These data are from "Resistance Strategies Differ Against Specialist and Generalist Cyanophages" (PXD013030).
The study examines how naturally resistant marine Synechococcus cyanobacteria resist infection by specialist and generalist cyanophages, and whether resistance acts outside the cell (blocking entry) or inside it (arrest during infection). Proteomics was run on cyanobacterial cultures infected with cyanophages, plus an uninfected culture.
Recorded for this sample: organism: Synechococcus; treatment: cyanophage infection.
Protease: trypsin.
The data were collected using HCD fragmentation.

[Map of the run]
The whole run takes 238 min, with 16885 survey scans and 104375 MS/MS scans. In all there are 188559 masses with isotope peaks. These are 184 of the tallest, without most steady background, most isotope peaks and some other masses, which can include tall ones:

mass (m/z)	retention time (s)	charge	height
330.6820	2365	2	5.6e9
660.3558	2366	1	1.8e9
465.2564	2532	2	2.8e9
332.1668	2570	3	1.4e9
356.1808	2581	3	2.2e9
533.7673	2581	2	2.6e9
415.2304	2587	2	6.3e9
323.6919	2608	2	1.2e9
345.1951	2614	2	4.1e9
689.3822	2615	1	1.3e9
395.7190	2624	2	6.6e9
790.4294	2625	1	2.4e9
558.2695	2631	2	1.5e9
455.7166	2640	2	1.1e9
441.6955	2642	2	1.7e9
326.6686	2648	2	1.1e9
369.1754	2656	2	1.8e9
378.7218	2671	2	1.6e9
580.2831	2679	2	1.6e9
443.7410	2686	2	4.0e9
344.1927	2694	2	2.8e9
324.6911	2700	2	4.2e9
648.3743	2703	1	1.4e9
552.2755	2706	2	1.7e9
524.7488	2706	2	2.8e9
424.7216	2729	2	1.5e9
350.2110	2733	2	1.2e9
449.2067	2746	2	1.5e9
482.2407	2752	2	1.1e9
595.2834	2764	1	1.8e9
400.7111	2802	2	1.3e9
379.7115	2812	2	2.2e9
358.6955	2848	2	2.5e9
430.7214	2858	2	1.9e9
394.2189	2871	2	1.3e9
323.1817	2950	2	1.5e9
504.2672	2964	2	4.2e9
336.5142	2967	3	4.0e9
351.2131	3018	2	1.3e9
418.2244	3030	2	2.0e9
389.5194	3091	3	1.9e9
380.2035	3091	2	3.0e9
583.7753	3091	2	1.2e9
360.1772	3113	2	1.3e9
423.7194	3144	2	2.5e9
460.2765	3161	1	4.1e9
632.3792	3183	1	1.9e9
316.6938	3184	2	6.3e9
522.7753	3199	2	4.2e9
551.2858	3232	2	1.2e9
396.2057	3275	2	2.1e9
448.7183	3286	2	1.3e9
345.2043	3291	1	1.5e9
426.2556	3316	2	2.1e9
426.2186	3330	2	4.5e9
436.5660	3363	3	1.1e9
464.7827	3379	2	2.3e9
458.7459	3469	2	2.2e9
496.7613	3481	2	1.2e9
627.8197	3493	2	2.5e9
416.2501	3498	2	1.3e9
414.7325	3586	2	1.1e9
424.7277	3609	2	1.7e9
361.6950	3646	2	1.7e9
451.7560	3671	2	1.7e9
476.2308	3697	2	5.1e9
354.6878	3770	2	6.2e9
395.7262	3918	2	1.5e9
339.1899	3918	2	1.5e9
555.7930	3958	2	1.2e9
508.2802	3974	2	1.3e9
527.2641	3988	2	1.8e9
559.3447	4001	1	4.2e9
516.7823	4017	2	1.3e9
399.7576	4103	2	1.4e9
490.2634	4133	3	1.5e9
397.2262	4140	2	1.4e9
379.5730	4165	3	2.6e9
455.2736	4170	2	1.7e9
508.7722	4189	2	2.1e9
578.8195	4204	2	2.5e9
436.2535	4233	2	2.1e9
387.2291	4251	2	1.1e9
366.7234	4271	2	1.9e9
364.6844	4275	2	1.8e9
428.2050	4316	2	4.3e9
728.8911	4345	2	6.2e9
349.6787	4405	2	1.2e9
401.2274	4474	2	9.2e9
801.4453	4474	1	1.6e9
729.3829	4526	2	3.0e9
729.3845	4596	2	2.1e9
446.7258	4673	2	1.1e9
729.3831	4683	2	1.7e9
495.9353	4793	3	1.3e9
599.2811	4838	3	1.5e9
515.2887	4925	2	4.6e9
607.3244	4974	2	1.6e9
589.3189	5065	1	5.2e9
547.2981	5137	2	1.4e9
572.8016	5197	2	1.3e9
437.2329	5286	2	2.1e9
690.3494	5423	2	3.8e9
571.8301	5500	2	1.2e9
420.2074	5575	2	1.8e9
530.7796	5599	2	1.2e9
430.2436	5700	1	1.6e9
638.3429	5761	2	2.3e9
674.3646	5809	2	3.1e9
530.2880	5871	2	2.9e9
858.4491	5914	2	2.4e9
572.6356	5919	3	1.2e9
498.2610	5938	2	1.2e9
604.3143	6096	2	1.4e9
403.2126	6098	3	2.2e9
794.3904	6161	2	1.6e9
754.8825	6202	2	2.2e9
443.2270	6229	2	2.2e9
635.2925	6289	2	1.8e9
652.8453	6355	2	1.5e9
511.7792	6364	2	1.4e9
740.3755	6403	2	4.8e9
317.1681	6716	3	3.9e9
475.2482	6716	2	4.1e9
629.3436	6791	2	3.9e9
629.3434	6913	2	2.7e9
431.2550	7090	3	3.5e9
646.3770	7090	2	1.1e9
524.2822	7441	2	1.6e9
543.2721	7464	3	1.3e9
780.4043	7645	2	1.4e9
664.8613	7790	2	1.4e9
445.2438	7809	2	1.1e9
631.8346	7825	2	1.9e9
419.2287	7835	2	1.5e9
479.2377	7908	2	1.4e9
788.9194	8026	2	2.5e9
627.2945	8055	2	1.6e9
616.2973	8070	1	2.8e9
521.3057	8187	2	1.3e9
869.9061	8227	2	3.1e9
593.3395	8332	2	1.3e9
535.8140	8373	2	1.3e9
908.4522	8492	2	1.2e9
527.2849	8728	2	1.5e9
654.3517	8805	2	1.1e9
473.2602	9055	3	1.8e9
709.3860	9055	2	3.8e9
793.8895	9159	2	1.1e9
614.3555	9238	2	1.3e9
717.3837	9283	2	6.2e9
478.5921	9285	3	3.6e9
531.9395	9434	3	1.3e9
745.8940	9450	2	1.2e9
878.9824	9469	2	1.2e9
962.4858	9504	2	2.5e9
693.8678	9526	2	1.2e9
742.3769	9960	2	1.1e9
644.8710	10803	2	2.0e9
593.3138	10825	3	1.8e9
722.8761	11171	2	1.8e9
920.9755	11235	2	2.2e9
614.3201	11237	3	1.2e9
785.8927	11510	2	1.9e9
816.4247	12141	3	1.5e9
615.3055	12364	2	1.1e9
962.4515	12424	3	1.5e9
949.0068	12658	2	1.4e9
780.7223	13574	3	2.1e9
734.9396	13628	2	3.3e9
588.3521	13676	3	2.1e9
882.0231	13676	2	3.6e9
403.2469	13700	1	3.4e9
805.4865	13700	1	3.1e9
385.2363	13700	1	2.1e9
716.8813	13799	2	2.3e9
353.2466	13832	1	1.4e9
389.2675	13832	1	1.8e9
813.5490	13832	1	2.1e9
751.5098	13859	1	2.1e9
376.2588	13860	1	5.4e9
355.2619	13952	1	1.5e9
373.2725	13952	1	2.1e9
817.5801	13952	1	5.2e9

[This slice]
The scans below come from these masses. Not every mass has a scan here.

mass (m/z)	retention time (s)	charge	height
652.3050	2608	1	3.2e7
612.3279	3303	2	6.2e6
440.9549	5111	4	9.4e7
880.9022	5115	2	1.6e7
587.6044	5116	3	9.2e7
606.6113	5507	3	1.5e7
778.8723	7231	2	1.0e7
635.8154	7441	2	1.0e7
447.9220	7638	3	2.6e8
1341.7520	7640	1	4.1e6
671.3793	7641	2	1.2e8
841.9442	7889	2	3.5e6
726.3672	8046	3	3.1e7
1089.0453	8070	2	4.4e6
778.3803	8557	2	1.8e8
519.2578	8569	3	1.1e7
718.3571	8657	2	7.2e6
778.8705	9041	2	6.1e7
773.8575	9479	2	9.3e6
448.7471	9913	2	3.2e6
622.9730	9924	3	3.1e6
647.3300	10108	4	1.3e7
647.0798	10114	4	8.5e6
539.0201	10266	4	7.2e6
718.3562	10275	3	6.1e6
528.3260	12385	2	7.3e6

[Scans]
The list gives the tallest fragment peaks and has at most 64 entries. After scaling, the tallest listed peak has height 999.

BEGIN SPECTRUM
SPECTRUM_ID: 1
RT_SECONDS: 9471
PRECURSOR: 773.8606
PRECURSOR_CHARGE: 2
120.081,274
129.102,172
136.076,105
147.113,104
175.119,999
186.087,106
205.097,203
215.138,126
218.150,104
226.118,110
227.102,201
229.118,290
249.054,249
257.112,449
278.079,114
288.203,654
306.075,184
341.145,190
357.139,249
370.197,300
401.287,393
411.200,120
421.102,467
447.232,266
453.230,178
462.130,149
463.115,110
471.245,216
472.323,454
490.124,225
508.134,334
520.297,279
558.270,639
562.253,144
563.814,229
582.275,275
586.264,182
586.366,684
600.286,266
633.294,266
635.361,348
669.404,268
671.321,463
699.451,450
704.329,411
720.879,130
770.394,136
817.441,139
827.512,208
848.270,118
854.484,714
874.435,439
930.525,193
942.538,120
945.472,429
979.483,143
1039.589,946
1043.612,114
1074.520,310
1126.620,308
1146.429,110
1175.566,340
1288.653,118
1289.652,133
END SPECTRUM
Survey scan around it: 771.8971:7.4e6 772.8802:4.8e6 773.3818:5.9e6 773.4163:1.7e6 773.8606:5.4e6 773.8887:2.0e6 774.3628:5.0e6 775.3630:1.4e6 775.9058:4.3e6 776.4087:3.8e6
Peptide matches:
1. C[+47.9847]PGDSPDQLNALIR (prob. 85%)
Peak annotations:
y1	175.119
int NA	186.087
b2	249.054
a3	278.079
y2	288.203
b3	306.075
int PDQ	341.145
int PGDS	357.139
y3	401.287
b4	421.102
y4	472.323
b5-18	490.124
b5	508.134
y9^2	520.297
y10^2	563.814
y5	586.366
y6	699.451
y7	827.512
b8	848.270
y8	942.538
y9	1039.589
y10	1126.620
b11	1146.429

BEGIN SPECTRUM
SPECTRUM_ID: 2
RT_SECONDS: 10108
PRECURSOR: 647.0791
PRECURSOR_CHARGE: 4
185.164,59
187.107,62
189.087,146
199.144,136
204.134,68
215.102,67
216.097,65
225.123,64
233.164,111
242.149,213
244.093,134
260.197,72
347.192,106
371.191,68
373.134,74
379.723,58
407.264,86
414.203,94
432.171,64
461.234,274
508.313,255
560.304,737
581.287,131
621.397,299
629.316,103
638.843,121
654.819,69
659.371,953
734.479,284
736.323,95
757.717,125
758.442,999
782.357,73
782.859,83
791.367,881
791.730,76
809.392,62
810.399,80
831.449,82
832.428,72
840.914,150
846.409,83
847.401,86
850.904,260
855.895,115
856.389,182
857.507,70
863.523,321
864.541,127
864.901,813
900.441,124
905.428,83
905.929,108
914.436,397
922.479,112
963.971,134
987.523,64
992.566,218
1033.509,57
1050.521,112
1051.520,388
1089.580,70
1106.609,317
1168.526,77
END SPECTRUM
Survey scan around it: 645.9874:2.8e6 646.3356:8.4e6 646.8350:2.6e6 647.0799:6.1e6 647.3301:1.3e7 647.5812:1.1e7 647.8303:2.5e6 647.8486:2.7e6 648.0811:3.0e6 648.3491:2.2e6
Peptide matches:
1. GKNNPSFTPHLDTGDFVVVVNAEK (prob. 90%)
Peak annotations:
int VV	199.144
y3	347.192
y7^2	379.723
y4	461.234
y5	560.304
b12^2	654.819
y6	659.371
y7	758.442
b15-18^2	782.357
b15-17^2	782.859
b15^2	791.367
b8	846.409
b16-18^2	855.895
b16-17^2	856.389
y8	857.507
b16^2	864.901
b17-18^2	905.428
b17-17^2	905.929
b17^2	914.436
b18^2	963.971

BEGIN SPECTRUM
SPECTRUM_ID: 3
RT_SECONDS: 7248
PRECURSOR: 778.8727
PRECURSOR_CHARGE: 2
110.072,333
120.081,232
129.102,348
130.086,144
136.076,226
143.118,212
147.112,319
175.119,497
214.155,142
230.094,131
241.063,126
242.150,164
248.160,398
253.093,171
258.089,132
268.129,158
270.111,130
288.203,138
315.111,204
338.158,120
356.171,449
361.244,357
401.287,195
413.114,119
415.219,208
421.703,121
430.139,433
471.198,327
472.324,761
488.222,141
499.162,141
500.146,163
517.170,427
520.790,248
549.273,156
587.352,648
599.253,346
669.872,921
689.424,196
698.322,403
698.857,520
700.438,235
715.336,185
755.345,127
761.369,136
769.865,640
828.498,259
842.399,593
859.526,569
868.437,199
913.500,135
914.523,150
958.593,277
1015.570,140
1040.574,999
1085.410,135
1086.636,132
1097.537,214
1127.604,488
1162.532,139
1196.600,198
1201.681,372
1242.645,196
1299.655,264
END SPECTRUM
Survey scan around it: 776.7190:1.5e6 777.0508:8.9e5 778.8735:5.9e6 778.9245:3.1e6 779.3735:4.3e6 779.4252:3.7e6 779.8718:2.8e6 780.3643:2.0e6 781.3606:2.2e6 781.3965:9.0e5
Against scan 1, the neutral mass is about 10.02 Da heavier. The peaks in common include scan 1's y1, y2, y3 and y4.
Peptide matches:
1. C[+57.0215]PGDSPDQLN[+0.9840]ALIR (prob. 99%)
Peak annotations:
y1	175.119
int QL-28	214.155
a2	230.094
int QL	242.150
b2	258.089
y2	288.203
b3	315.111
y3	401.287
b4	430.139
y4	472.324
b5-18	499.162
b5	517.170
y9^2	520.790
y5	587.352
y13^2	698.857
y6	700.438
p-18^2	769.865
y7	828.498
y9	1040.574
b10	1085.410
y10	1127.604
y12	1299.655

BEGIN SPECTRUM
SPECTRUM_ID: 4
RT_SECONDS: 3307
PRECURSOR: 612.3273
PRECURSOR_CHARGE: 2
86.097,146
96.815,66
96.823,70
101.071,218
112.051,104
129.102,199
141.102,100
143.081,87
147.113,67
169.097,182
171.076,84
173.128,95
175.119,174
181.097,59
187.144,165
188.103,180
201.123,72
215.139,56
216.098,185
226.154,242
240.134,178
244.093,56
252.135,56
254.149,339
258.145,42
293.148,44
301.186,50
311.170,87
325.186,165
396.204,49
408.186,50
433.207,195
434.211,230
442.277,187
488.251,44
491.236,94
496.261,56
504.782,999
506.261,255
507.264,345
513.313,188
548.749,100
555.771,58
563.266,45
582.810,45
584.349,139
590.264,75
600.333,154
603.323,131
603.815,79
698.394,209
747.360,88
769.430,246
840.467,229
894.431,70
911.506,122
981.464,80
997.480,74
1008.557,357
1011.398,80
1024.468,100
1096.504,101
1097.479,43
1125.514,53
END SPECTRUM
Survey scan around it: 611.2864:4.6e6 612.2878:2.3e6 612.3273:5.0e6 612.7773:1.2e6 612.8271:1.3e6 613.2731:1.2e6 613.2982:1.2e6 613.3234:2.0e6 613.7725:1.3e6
Peptide matches:
1. NTPAAANAAPVAR (prob. 99%)
Peak annotations:
y1	175.119
a2	188.103
b2	216.098
int PAA	240.134
int PAAA	311.170
y4	442.277
y11^2	504.782
y5	513.313
y6	584.349
p-18^2	603.323
p-17^2	603.815
y7	698.394
y8	769.430
y9	840.467
y10	911.506
y11	1008.557

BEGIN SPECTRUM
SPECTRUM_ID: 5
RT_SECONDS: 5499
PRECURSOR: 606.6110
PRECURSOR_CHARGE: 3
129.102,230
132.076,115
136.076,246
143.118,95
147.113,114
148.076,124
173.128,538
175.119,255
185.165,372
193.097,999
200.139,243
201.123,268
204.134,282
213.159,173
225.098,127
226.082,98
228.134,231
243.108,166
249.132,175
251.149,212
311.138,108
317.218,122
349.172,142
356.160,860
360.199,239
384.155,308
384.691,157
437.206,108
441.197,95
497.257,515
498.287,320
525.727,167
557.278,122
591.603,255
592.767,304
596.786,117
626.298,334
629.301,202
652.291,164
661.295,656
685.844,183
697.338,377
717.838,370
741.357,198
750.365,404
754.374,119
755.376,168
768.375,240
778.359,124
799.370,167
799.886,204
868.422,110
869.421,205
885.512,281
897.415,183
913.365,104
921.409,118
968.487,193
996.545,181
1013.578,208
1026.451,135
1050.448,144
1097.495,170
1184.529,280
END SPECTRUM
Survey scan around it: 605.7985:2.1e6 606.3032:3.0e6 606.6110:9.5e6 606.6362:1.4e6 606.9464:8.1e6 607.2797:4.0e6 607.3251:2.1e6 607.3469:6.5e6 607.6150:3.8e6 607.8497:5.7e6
Peptide matches:
1. [+57.0215]-YYLHSAEEAAEHNAR (prob. 80%)
Peak annotations:
Y immonium	136.076
y1	175.119
a1	193.097
int HS	225.098
y4^2	249.132
int LH	251.149
y6^2	349.172
a2	356.160
y3	360.199
b2	384.155
y7^2	384.691
y12^3	441.197
y4	497.257
b8^2	525.727
y11^2	592.767
y5	626.298
y6	697.338
y13^2	717.838
y7-18	750.365
y7	768.375
y14^2	799.370
y8	897.415
b7	921.409
y9	1026.451
b8	1050.448
y10	1097.495
y11	1184.529

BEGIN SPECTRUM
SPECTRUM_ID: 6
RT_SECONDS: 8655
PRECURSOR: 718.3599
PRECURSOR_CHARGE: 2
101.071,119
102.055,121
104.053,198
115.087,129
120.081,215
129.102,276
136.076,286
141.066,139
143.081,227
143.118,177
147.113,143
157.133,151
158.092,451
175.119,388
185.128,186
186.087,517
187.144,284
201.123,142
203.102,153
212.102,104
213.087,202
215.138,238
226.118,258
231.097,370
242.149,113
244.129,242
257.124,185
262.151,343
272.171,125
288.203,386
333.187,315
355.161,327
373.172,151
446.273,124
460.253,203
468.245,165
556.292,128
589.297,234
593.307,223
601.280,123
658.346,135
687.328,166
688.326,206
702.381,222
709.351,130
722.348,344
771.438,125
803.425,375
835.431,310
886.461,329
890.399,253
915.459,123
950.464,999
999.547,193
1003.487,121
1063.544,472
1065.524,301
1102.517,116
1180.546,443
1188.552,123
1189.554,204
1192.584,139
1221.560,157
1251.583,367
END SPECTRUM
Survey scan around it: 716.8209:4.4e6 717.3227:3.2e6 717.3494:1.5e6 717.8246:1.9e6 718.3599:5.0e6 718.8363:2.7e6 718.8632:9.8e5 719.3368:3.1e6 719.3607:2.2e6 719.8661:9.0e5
Peptide matches:
1. AATELDLEM[+15.9949]IASR (prob. 99%)
Peak annotations:
E immonium	102.055
M immonium	104.053
a2	115.087
b2	143.081
y1-17	158.092
y1	175.119
b3-18	226.118
b3	244.129
y2	262.151
y3	333.187
b4-18	355.161
b4	373.172
y4	446.273
b5-18	468.245
y5	593.307
b6	601.280
y6-64	658.346
p-18^2	709.351
y6	722.348
y7-64	771.438
y7	835.431
y8-64	886.461
y8	950.464
y9-64	999.547
y9	1063.544
y10	1192.584
Probable co-eluting peptide: NAADDFTLEGDLR, charge 2, m/z 718.83; its peaks: b2 186.087, b3 257.124, y2 288.203, y4 460.253, y5 589.297, y6 702.381, y7 803.425, y9 1065.524, y10 1180.546, y11 1251.583

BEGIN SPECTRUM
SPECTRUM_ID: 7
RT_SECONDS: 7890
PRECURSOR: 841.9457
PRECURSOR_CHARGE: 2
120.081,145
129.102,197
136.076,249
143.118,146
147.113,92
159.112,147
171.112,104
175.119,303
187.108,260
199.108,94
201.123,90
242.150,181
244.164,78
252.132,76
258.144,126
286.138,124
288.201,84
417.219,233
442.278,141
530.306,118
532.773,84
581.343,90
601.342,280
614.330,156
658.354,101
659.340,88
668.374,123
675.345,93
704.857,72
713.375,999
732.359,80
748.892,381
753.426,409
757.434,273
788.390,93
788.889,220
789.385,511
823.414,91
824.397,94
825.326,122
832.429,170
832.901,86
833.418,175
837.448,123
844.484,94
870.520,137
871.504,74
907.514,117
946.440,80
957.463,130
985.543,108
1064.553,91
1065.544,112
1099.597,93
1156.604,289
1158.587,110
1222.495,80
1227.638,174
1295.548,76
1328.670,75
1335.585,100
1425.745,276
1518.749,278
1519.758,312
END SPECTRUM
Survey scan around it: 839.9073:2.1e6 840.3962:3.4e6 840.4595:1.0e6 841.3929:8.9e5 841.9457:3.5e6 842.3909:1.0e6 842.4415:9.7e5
Peptide matches:
1. SVAPTAGNDLGVALGANR (prob. 99%)
Peak annotations:
int VA-28	143.118
a2	159.112
int VA	171.112
y1	175.119
b2	187.108
int PT	199.108
int ALG	242.150
b3	258.144
int DLG	286.138
y4	417.219
y5	530.306
y6	601.342
y13^2	614.330
y15-17^2	704.857
y15^2	713.375
y16^2	748.892
y8	757.434
p-17^2	833.418
y9	870.520
y10	985.543
y11	1099.597
y12	1156.604
y13	1227.638
y15	1425.745

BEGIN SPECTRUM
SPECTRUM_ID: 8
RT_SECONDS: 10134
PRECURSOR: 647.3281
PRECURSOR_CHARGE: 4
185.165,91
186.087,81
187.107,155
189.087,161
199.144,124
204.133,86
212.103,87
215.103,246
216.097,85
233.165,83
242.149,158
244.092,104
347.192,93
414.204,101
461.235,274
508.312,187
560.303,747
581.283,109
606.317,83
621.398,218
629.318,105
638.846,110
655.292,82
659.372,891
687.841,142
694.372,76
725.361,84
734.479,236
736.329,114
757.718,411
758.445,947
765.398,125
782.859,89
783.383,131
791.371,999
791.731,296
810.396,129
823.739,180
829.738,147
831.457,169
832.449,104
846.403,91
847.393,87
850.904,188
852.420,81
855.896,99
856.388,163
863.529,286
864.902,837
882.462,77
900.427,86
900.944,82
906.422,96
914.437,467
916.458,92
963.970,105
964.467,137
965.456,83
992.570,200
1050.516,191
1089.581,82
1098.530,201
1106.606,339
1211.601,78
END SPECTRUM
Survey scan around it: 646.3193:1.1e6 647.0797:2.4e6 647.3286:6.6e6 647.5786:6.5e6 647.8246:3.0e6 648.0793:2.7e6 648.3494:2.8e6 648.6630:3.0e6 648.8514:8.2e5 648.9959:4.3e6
Peptide matches:
1. GKNNPSFTPHLDTGDFVVVVNAEK isolated at M+1 (prob. 90%)
Peak annotations:
int NA	186.087
int VV	199.144
int NP	212.103
y3	347.192
y4	461.235
y5	560.303
y6	659.372
y13-18^2	687.841
y7	758.445
b15-17^2	782.859
b15^2	791.371
b8	846.403
b16-18^2	855.896
b16-17^2	856.388
b16^2	864.902
b17^2	914.437
b18^2	963.970
b18^2 13C	964.467

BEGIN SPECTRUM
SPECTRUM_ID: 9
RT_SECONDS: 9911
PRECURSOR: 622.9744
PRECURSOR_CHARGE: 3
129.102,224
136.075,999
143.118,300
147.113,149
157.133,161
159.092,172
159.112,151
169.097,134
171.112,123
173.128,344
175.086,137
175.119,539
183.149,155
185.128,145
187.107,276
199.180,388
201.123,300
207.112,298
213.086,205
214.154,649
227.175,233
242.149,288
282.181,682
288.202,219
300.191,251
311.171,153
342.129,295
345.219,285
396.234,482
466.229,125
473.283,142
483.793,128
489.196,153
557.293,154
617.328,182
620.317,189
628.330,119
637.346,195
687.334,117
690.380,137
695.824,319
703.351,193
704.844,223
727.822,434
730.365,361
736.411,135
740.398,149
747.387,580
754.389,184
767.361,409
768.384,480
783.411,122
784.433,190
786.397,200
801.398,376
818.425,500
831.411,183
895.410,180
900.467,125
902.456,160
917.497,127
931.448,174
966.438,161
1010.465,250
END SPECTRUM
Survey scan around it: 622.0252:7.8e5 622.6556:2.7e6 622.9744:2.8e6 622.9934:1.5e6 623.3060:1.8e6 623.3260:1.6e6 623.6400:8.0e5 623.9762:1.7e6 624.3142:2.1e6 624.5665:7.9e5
Peptide matches:
1. VSLLPDEFAQM[+15.9949]M[+15.9949]QGIR (prob. 99%)
Peak annotations:
a2	159.112
b2-18	169.097
y1	175.119
b2	187.107
b3-18	282.181
y2	288.202
b3	300.191
int PDE	342.129
y4	473.283
int PDEF	489.196
y5	620.317
y12-64^2	695.824
y6-64	703.351
y12^2	727.822
y7-64	831.411
y7	895.410
y8-64	902.456

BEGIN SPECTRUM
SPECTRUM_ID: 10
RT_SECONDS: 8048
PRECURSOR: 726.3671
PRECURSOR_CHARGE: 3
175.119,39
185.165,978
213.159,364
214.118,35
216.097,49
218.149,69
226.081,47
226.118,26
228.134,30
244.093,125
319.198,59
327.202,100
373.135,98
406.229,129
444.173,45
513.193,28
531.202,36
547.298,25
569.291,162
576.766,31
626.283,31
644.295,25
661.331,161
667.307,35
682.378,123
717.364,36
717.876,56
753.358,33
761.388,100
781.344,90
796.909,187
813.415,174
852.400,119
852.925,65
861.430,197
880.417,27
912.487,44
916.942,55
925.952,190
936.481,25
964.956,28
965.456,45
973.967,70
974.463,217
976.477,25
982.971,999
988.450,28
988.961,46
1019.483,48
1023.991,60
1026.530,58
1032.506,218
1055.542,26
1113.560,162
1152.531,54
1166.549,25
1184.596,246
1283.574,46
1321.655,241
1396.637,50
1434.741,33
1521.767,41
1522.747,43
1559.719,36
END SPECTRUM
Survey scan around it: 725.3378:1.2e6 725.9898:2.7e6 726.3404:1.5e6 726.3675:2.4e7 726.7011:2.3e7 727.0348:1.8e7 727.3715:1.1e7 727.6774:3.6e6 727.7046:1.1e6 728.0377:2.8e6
Peptide matches:
1. IVNEEASLHASNVMLYSTAK (prob. 99%)
Peak annotations:
a2	185.165
b2	213.159
int VN	214.118
int NE-28	216.097
y2	218.149
int NE-18	226.081
int NE	244.093
y3	319.198
b3	327.202
int NEE	373.135
y4	406.229
int NEEA	444.173
y5	569.291
y12^2	661.331
y6	682.378
y13^2	717.876
y14^2	761.388
y15^2	796.909
y7	813.415
y16^2	861.430
y8	912.487
y17-18^2	916.942
y17^2	925.952
y18-18^2	973.967
y18-17^2	974.463
b9-17	976.477
y18^2	982.971
y19-17^2	1023.991
y9	1026.530
y19^2	1032.506
y10	1113.560
y11	1184.596
y12	1321.655
y13	1434.741
y14	1521.767

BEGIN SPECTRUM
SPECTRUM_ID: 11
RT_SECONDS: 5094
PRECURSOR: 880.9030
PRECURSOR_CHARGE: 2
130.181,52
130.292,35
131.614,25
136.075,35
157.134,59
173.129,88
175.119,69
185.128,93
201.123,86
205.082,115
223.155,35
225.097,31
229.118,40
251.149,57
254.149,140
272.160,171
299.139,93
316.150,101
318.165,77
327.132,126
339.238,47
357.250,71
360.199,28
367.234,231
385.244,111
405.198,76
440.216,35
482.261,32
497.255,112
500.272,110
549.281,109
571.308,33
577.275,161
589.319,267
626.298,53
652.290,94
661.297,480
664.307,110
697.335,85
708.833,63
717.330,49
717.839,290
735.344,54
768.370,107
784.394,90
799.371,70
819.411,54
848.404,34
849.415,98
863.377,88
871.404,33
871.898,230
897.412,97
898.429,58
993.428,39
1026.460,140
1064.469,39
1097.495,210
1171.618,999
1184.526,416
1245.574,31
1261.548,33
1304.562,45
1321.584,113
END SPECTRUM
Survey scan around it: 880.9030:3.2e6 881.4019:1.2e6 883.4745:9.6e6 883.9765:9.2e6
Peptide matches:
1. YYLHSAEEAAEHNAR (prob. 99%)
Peak annotations:
Y immonium	136.075
y1	175.119
int LH-28	223.155
int HS	225.097
int LH	251.149
a2	299.139
b2	327.132
y3	360.199
b3	440.216
y4	497.255
a4	549.281
b4	577.275
y5	626.298
y12-18^2	652.290
y12^2	661.297
b5	664.307
y6	697.335
y13-18^2	708.833
b6-18	717.330
y13^2	717.839
b6	735.344
y7	768.370
y14^2	799.371
p-18^2	871.898
y8	897.412
b8	993.428
y9	1026.460
b9	1064.469
y10	1097.495
y11	1184.526
y12-17	1304.562
y12	1321.584

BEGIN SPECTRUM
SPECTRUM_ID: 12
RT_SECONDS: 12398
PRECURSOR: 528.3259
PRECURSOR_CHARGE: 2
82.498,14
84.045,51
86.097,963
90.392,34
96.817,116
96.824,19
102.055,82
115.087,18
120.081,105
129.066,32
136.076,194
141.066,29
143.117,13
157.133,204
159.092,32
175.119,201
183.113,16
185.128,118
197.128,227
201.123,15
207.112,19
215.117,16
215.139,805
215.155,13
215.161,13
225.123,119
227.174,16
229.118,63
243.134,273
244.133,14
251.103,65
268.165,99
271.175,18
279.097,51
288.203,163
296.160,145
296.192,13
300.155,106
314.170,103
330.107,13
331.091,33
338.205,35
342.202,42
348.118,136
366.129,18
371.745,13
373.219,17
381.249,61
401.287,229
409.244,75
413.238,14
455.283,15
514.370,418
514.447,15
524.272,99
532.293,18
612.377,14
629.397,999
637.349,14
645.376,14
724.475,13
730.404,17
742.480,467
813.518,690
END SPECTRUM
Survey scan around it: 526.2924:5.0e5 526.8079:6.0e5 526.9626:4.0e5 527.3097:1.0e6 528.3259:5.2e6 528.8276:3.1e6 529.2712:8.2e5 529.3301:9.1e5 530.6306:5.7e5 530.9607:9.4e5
Peptide matches:
1. ELALDLLLR (prob. 99%)
Peak annotations:
E-18 immonium	84.045
L/I immonium	86.097
a1	102.055
int LA-28	157.133
y1	175.119
int LA	185.128
int LD-28	201.123
a2	215.139
b2-18	225.123
int LL	227.174
int LD	229.118
b2	243.134
y2-17	271.175
y2	288.203
b3-18	296.160
int ALD	300.155
b3	314.170
int LDL	342.202
y6^2	371.745
y3	401.287
b4-18	409.244
int LALD	413.238
int LDLL	455.283
y4	514.370
b5-18	524.272
y5	629.397
b6-18	637.349
y6-18	724.475
y6	742.480
y7	813.518

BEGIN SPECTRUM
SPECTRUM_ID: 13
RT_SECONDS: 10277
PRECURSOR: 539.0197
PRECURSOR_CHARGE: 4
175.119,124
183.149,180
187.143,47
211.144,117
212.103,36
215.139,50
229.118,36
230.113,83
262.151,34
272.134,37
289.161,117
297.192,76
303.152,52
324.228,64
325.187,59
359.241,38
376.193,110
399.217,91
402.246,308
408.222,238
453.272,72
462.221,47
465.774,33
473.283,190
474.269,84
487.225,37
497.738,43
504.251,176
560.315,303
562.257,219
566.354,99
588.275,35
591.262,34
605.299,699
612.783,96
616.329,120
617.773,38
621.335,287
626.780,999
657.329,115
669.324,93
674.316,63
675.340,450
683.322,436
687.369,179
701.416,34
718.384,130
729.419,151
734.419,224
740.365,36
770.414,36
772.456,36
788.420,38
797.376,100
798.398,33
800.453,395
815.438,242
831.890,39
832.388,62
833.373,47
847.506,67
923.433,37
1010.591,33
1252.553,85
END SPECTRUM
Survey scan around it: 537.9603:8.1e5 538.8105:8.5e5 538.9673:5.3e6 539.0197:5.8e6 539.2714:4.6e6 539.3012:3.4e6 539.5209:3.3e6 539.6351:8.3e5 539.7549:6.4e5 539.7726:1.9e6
Peptide matches:
1. AGADSHRIDAEELLDSAINR (prob. 99%)
Peak annotations:
y1	175.119
int ID	229.118
y2-17	272.134
y2	289.161
y3	402.246
b9^2	462.221
y4	473.283
b10^2	497.738
y5	560.315
b11^2	562.257
b12-18^2	617.773
b12^2	626.780
y6-18	657.329
b13-18^2	674.316
y6	675.340
b13^2	683.322
y7-18	770.414
y7	788.420
b15^2	797.376
b16-18^2	831.890
b16-18^2 13C	832.388
b9	923.433
b12	1252.553

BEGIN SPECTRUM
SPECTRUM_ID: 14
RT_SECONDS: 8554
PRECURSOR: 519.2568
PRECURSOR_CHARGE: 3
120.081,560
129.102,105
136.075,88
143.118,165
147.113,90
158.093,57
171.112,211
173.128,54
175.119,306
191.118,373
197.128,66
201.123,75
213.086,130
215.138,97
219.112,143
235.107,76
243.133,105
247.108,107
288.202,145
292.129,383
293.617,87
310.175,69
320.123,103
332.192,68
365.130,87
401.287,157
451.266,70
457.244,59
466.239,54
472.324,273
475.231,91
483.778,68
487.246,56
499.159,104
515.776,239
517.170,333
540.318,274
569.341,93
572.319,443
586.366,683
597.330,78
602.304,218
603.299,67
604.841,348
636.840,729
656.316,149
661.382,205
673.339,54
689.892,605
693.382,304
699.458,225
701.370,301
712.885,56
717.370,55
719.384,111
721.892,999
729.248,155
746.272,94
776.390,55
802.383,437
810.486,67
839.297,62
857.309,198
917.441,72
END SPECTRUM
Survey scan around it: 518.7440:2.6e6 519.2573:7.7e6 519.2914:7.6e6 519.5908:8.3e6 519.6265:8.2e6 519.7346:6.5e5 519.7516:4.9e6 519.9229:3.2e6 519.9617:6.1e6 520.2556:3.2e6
Compared with scan 3, the neutral mass is about 0.98 Da lighter. Recurring here: scan 3's b5, y1, y2, y3 and y4. Shifted by that mass: scan 3's y5 to 586.366.
Peptide matches:
1. C[+57.0215]PGDSPDQLNALIR (prob. 99%)
Peak annotations:
y1-17	158.093
y1	175.119
y2	288.202
y3	401.287
y4	472.324
b5-18	499.159
b5	517.170
y5-17	569.341
y5	586.366
b7	729.248
y7-17	810.486
b8-18	839.297
b8	857.309

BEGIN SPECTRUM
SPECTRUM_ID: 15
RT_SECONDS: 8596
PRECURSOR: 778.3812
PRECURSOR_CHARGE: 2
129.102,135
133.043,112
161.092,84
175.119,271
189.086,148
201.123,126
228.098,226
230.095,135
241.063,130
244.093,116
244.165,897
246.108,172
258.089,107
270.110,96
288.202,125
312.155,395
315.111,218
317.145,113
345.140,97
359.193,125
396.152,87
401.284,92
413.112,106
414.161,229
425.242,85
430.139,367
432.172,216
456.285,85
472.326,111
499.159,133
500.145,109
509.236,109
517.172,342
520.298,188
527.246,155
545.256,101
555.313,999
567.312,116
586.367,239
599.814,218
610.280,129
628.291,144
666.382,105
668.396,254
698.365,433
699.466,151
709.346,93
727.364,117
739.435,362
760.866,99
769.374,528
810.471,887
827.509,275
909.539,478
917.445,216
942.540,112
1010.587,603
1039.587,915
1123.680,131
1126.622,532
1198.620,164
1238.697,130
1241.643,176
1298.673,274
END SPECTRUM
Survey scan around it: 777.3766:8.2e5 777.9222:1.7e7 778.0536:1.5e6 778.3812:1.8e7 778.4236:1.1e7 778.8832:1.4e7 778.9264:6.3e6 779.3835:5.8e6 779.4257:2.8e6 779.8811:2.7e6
The same neutral mass as scan 14, in a different charge state. Shared peaks include that scan's b5, y1, y2, y3, y4 and y5.
Peptide matches:
1. C[+57.0215]PGDSPDQLNALIR (prob. 99%)
Peak annotations:
a1	133.043
y1	175.119
a2	230.095
int DQ	244.093
b2	258.089
int PGD	270.110
y2	288.202
b3	315.111
y3	401.284
b4	430.139
y4	472.326
b5-18	499.159
b5	517.172
y9^2	520.298
y5	586.367
y13^2	698.365
p-18^2	769.374
y7	827.509
y8	942.540
y9	1039.587
y10	1126.622
y11	1241.643
y12	1298.673
Probable co-eluting peptide: STGADLTVAALPVDPK, charge 2, m/z 777.92; its peaks: b2 189.086, y2 244.165, b3 246.108, b4 317.145, y3 359.193, b5 432.172, b6 545.256, y5 555.313, y6 668.396, y7 739.435, y8 810.471, y9 909.539, y10 1010.587, y12 1238.697

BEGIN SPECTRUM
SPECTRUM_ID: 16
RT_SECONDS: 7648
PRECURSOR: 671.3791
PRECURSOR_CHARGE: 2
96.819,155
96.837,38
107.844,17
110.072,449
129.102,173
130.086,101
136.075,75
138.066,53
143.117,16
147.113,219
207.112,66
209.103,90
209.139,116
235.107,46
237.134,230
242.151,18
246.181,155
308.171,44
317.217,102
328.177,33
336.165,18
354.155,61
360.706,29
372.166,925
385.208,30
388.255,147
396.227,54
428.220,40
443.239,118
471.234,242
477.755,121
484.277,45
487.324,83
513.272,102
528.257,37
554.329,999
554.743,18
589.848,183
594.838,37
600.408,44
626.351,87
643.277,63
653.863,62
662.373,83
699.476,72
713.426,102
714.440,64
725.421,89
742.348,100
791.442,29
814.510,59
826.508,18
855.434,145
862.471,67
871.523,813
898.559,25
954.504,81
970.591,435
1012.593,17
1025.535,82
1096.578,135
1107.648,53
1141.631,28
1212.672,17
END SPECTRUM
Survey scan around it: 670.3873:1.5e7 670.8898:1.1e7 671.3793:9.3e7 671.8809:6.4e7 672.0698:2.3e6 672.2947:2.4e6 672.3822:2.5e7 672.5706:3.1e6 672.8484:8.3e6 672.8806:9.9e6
Peptide matches:
1. YAHVGDVIVAAVK (prob. 99%)
Peak annotations:
H immonium	110.072
y1-18	129.102
y1-17	130.086
Y immonium	136.075
y1	147.113
a2	207.112
int AH	209.103
int HV-28	209.139
b2	235.107
int HV	237.134
int VAA	242.151
y2	246.181
int AHV	308.171
y3	317.217
b3-18	354.155
b3	372.166
int GDVI	385.208
y4	388.255
b8^2	428.220
a4	443.239
b4	471.234
b9^2	477.755
y5	487.324
b10^2	513.272
b5	528.257
y11^2	554.329
y12^2	589.848
y6	600.408
b6	643.277
p-18^2	662.373
y7	699.476
b7	742.348
y8	814.510
b8	855.434
y9	871.523
b9	954.504
y10	970.591
b10	1025.535
b11	1096.578
y11	1107.648

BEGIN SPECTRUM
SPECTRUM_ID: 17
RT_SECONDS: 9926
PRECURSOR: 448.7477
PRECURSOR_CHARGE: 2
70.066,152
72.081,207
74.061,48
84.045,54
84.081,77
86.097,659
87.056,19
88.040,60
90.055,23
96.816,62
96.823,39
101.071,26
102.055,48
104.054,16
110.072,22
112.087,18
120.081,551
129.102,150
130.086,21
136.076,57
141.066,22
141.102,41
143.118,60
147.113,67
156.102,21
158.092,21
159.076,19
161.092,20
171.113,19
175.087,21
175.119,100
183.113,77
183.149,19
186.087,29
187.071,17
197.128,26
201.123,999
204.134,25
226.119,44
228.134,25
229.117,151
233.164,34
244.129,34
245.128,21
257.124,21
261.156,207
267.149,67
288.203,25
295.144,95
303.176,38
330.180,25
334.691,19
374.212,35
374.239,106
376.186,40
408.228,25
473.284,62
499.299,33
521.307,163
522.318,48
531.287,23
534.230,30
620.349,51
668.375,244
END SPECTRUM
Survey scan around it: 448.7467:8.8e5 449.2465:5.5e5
Peptide matches:
1. DLFFLNK (prob. 99%)
Peak annotations:
K-17 immonium	84.081
L/I immonium	86.097
N immonium	87.056
a1	88.040
F immonium	120.081
y1-18	129.102
y1-17	130.086
y1	147.113
a2	201.123
int LN	228.134
b2	229.117
y2-17	244.129
y2	261.156
int FF-28	267.149
int FF	295.144
y5^2	334.691
y3	374.239
b3	376.186
int LFF	408.228
y4	521.307
y5	668.375

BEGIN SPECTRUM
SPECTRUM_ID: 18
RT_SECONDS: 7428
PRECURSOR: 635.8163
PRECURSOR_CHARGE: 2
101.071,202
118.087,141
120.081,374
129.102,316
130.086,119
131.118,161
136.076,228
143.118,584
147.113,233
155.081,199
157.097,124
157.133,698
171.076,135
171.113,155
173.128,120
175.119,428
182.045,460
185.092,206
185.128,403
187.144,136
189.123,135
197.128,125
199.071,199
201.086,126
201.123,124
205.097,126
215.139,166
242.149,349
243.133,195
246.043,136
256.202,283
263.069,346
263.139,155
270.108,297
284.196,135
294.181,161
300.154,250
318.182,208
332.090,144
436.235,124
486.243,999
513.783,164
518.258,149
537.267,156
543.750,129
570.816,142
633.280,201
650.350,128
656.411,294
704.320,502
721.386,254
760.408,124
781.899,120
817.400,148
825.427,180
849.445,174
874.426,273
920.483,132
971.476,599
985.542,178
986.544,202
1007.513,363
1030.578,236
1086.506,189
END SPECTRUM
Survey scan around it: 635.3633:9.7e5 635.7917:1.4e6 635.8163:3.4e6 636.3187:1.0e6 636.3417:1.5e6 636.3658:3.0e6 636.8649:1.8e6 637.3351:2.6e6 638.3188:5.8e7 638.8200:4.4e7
Peptide matches:
1. AIDPGLADDLDR (prob. 99%)
Peak annotations:
a2	157.133
y1	175.119
b2	185.128
int GLA	242.149
int DPG	270.108
b3	300.154
y9^2	486.243
y4	518.258
y10^2	543.750
y5	633.280
y6	704.320
y7	817.400
y8	874.426
y9	971.476
y10	1086.506
Probable co-eluting peptide: DM[+15.9949]SAQALNEFK, charge 2, m/z 635.29; its peaks: y1 147.113, b2 263.069, y2 294.181, y4 537.267, y5 650.350, y6 721.386, y7 849.445, y8 920.483, y9 1007.513

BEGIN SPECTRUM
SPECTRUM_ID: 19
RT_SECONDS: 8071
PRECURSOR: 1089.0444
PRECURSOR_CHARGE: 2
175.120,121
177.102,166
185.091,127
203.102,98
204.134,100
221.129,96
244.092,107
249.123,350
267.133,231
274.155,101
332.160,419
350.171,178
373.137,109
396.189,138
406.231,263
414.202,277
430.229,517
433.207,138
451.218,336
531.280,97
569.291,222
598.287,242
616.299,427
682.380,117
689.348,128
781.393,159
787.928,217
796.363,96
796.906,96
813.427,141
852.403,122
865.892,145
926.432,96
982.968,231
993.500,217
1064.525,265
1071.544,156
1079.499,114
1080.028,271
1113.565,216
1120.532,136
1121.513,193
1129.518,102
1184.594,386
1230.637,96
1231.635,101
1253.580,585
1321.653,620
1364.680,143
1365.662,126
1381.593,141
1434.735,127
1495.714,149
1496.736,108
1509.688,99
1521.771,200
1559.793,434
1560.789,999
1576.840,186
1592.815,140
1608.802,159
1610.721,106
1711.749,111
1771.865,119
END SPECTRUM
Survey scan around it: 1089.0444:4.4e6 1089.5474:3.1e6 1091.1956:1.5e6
Same neutral mass as scan 10, in a different charge state and at about the same time. Recurring here: scan 10's y7, y10, y11, y12, y13, y14, y15^2 and y18^2.
Peptide matches:
1. IVNEEASLHASNVMLYSTAK (prob. 99%)
Peak annotations:
int NEE	373.137
y4	406.231
y5	569.291
y6	682.380
y15^2	796.906
y7	813.427
y18^2	982.968
b9	993.500
b10	1064.525
p-18^2	1080.028
y10	1113.565
y11	1184.594
y12	1321.653
b13	1364.680
y13	1434.735
b14	1495.714
y14	1521.771
y15	1592.815
b15	1608.802
b16	1771.865

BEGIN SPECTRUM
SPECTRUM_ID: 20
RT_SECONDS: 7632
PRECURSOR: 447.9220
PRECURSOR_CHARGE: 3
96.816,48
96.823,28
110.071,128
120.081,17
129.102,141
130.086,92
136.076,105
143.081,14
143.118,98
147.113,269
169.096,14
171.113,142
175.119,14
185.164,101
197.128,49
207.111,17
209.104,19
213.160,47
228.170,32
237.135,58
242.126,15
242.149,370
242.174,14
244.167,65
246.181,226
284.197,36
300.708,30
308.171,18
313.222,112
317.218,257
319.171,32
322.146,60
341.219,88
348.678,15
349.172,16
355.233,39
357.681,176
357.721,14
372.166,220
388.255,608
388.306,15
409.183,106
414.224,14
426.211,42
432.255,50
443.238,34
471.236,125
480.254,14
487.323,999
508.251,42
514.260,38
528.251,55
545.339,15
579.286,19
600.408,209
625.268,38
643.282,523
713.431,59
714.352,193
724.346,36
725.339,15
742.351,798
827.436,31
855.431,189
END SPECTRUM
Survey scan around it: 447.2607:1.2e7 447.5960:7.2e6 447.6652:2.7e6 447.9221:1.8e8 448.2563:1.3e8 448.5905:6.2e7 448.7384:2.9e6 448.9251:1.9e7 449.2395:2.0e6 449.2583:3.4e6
Same neutral mass as scan 16, in a different charge state and at about the same time. Recurring here: scan 16's b7, b8, y1, y2, y3, y4, y5 and y6.
Peptide matches:
1. YAHVGDVIVAAVK (prob. 99%)
Peak annotations:
H immonium	110.071
y1-18	129.102
y1-17	130.086
Y immonium	136.076
int AA	143.081
int VA-28	143.118
y1	147.113
int VA	171.113
int VI-28	185.164
a2	207.111
int AH	209.104
int VI	213.160
y2-18	228.170
int HV	237.135
int VAA	242.149
y5^2	244.167
y2	246.181
int IVA	284.197
y6^2	300.708
int AHV	308.171
y3	317.218
b6^2	322.146
int VAAV	341.219
int IVAA	355.233
b3	372.166
y4	388.255
int HVGD	409.183
a4	443.238
b4	471.236
y5	487.323
b5	528.251
y6	600.408
b6-18	625.268
b6	643.282
a7	714.352
b7-18	724.346
b7	742.351
a8	827.436
b8	855.431

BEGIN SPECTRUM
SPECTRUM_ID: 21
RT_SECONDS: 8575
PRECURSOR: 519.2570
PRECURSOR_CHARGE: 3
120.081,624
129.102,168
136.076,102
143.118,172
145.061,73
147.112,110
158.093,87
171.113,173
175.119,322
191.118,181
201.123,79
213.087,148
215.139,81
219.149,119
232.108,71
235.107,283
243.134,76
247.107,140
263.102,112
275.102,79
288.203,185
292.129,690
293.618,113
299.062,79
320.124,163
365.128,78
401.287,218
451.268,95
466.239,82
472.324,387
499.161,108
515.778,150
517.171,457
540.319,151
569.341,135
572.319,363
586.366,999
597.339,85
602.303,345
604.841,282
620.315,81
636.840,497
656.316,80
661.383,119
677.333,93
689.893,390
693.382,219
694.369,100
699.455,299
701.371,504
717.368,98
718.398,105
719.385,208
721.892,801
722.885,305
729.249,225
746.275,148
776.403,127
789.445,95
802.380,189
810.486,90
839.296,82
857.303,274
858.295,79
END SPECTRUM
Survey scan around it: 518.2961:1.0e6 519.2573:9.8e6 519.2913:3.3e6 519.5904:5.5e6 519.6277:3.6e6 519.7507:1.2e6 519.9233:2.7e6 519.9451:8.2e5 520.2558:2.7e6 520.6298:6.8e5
Same precursor as scan 14 and at about the same time. Shared peaks include that scan's b5, b7, b8, y1, y2, y3, y4 and y5.
Peptide matches:
1. C[+57.0215]PGDSPDQLNALIR (prob. 99%)
Peak annotations:
y1-17	158.093
y1	175.119
y2	288.203
y3	401.287
y4	472.324
b5-18	499.161
b5	517.171
y5-17	569.341
y5	586.366
y6	699.455
b7	729.249
y7-17	810.486
b8-18	839.296
b8	857.303

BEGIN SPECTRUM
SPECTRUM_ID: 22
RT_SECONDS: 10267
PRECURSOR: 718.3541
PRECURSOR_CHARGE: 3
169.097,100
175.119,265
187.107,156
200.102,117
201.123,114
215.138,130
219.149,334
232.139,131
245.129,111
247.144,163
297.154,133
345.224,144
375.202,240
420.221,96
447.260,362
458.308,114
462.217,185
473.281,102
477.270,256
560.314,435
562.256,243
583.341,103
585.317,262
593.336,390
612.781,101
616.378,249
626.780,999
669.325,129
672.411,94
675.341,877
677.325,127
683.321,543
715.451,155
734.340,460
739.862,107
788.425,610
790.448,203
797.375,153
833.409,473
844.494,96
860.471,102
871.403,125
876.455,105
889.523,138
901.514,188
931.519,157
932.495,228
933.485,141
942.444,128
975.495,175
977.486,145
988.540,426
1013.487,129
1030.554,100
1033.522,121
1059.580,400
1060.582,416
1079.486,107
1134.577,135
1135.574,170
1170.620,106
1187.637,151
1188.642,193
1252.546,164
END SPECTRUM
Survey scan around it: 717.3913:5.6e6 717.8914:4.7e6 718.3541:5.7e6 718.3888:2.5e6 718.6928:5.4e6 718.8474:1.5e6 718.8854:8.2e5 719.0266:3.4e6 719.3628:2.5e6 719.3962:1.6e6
Same neutral mass as scan 13, in a different charge state and at about the same time. The peaks in common include that scan's b12^2, b13^2, b15^2, y1, y4, y5, y6 and y7.
Peptide matches:
1. AGADSHRIDAEELLDSAINR (prob. 99%)
Peak annotations:
y1	175.119
b3	200.102
b9^2	462.217
y4	473.281
y5	560.314
b11^2	562.256
b12^2	626.780
y6	675.341
b13^2	683.321
b14^2	739.862
y7	788.425
b15^2	797.375
y15^2	876.455
y8	901.514
y17^2	977.486
y9	1030.554
b12	1252.546
Probable co-eluting peptide: FVQAGSEVSALLGR, charge 2, m/z 717.39; its peaks: y2 232.139, b2 247.144, y3 345.224, b3 375.202, y4 458.308, y6 616.378, y9 931.519, y10 988.540, y11 1059.580, y12 1187.637

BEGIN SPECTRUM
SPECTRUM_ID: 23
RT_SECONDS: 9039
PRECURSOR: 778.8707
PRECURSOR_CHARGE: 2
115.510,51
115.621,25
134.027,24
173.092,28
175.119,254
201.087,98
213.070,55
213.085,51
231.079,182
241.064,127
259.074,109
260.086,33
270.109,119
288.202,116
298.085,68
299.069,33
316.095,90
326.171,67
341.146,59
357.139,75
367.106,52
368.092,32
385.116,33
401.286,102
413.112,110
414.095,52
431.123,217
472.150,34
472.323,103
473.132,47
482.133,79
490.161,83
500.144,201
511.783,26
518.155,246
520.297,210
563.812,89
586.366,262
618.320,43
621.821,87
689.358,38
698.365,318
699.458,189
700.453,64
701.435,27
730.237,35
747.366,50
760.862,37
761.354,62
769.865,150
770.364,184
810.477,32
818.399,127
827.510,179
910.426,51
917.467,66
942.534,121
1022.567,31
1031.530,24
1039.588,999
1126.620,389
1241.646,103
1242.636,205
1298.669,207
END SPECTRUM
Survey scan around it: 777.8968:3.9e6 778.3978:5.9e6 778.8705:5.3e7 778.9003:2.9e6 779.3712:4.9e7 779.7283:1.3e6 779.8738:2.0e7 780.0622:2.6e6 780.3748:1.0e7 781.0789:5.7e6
Peptide matches: none found

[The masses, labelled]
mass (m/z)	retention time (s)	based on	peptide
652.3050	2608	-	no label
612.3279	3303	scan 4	NTPAAANAAPVAR
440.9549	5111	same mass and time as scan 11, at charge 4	YYLHSAEEAAEHNAR
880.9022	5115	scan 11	YYLHSAEEAAEHNAR
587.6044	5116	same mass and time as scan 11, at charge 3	YYLHSAEEAAEHNAR
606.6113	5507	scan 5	[+57.0215]-YYLHSAEEAAEHNAR (uncertain)
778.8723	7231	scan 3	C[+57.0215]PGDSPDQLN[+0.9840]ALIR
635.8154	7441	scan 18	AIDPGLADDLDR
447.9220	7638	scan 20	YAHVGDVIVAAVK
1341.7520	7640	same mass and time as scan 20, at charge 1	YAHVGDVIVAAVK
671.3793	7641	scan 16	YAHVGDVIVAAVK
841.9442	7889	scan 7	SVAPTAGNDLGVALGANR
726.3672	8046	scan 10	IVNEEASLHASNVMLYSTAK
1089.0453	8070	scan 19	IVNEEASLHASNVMLYSTAK
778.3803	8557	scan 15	C[+57.0215]PGDSPDQLNALIR
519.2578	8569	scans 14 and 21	C[+57.0215]PGDSPDQLNALIR
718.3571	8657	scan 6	AATELDLEM[+15.9949]IASR
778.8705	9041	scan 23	no label
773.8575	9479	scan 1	C[+47.9847]PGDSPDQLNALIR
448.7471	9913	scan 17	DLFFLNK
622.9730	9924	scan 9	VSLLPDEFAQM[+15.9949]M[+15.9949]QGIR
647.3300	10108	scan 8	GKNNPSFTPHLDTGDFVVVVNAEK isolated at M+1
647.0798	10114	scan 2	GKNNPSFTPHLDTGDFVVVVNAEK
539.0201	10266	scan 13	AGADSHRIDAEELLDSAINR
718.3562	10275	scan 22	AGADSHRIDAEELLDSAINR
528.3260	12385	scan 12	ELALDLLLR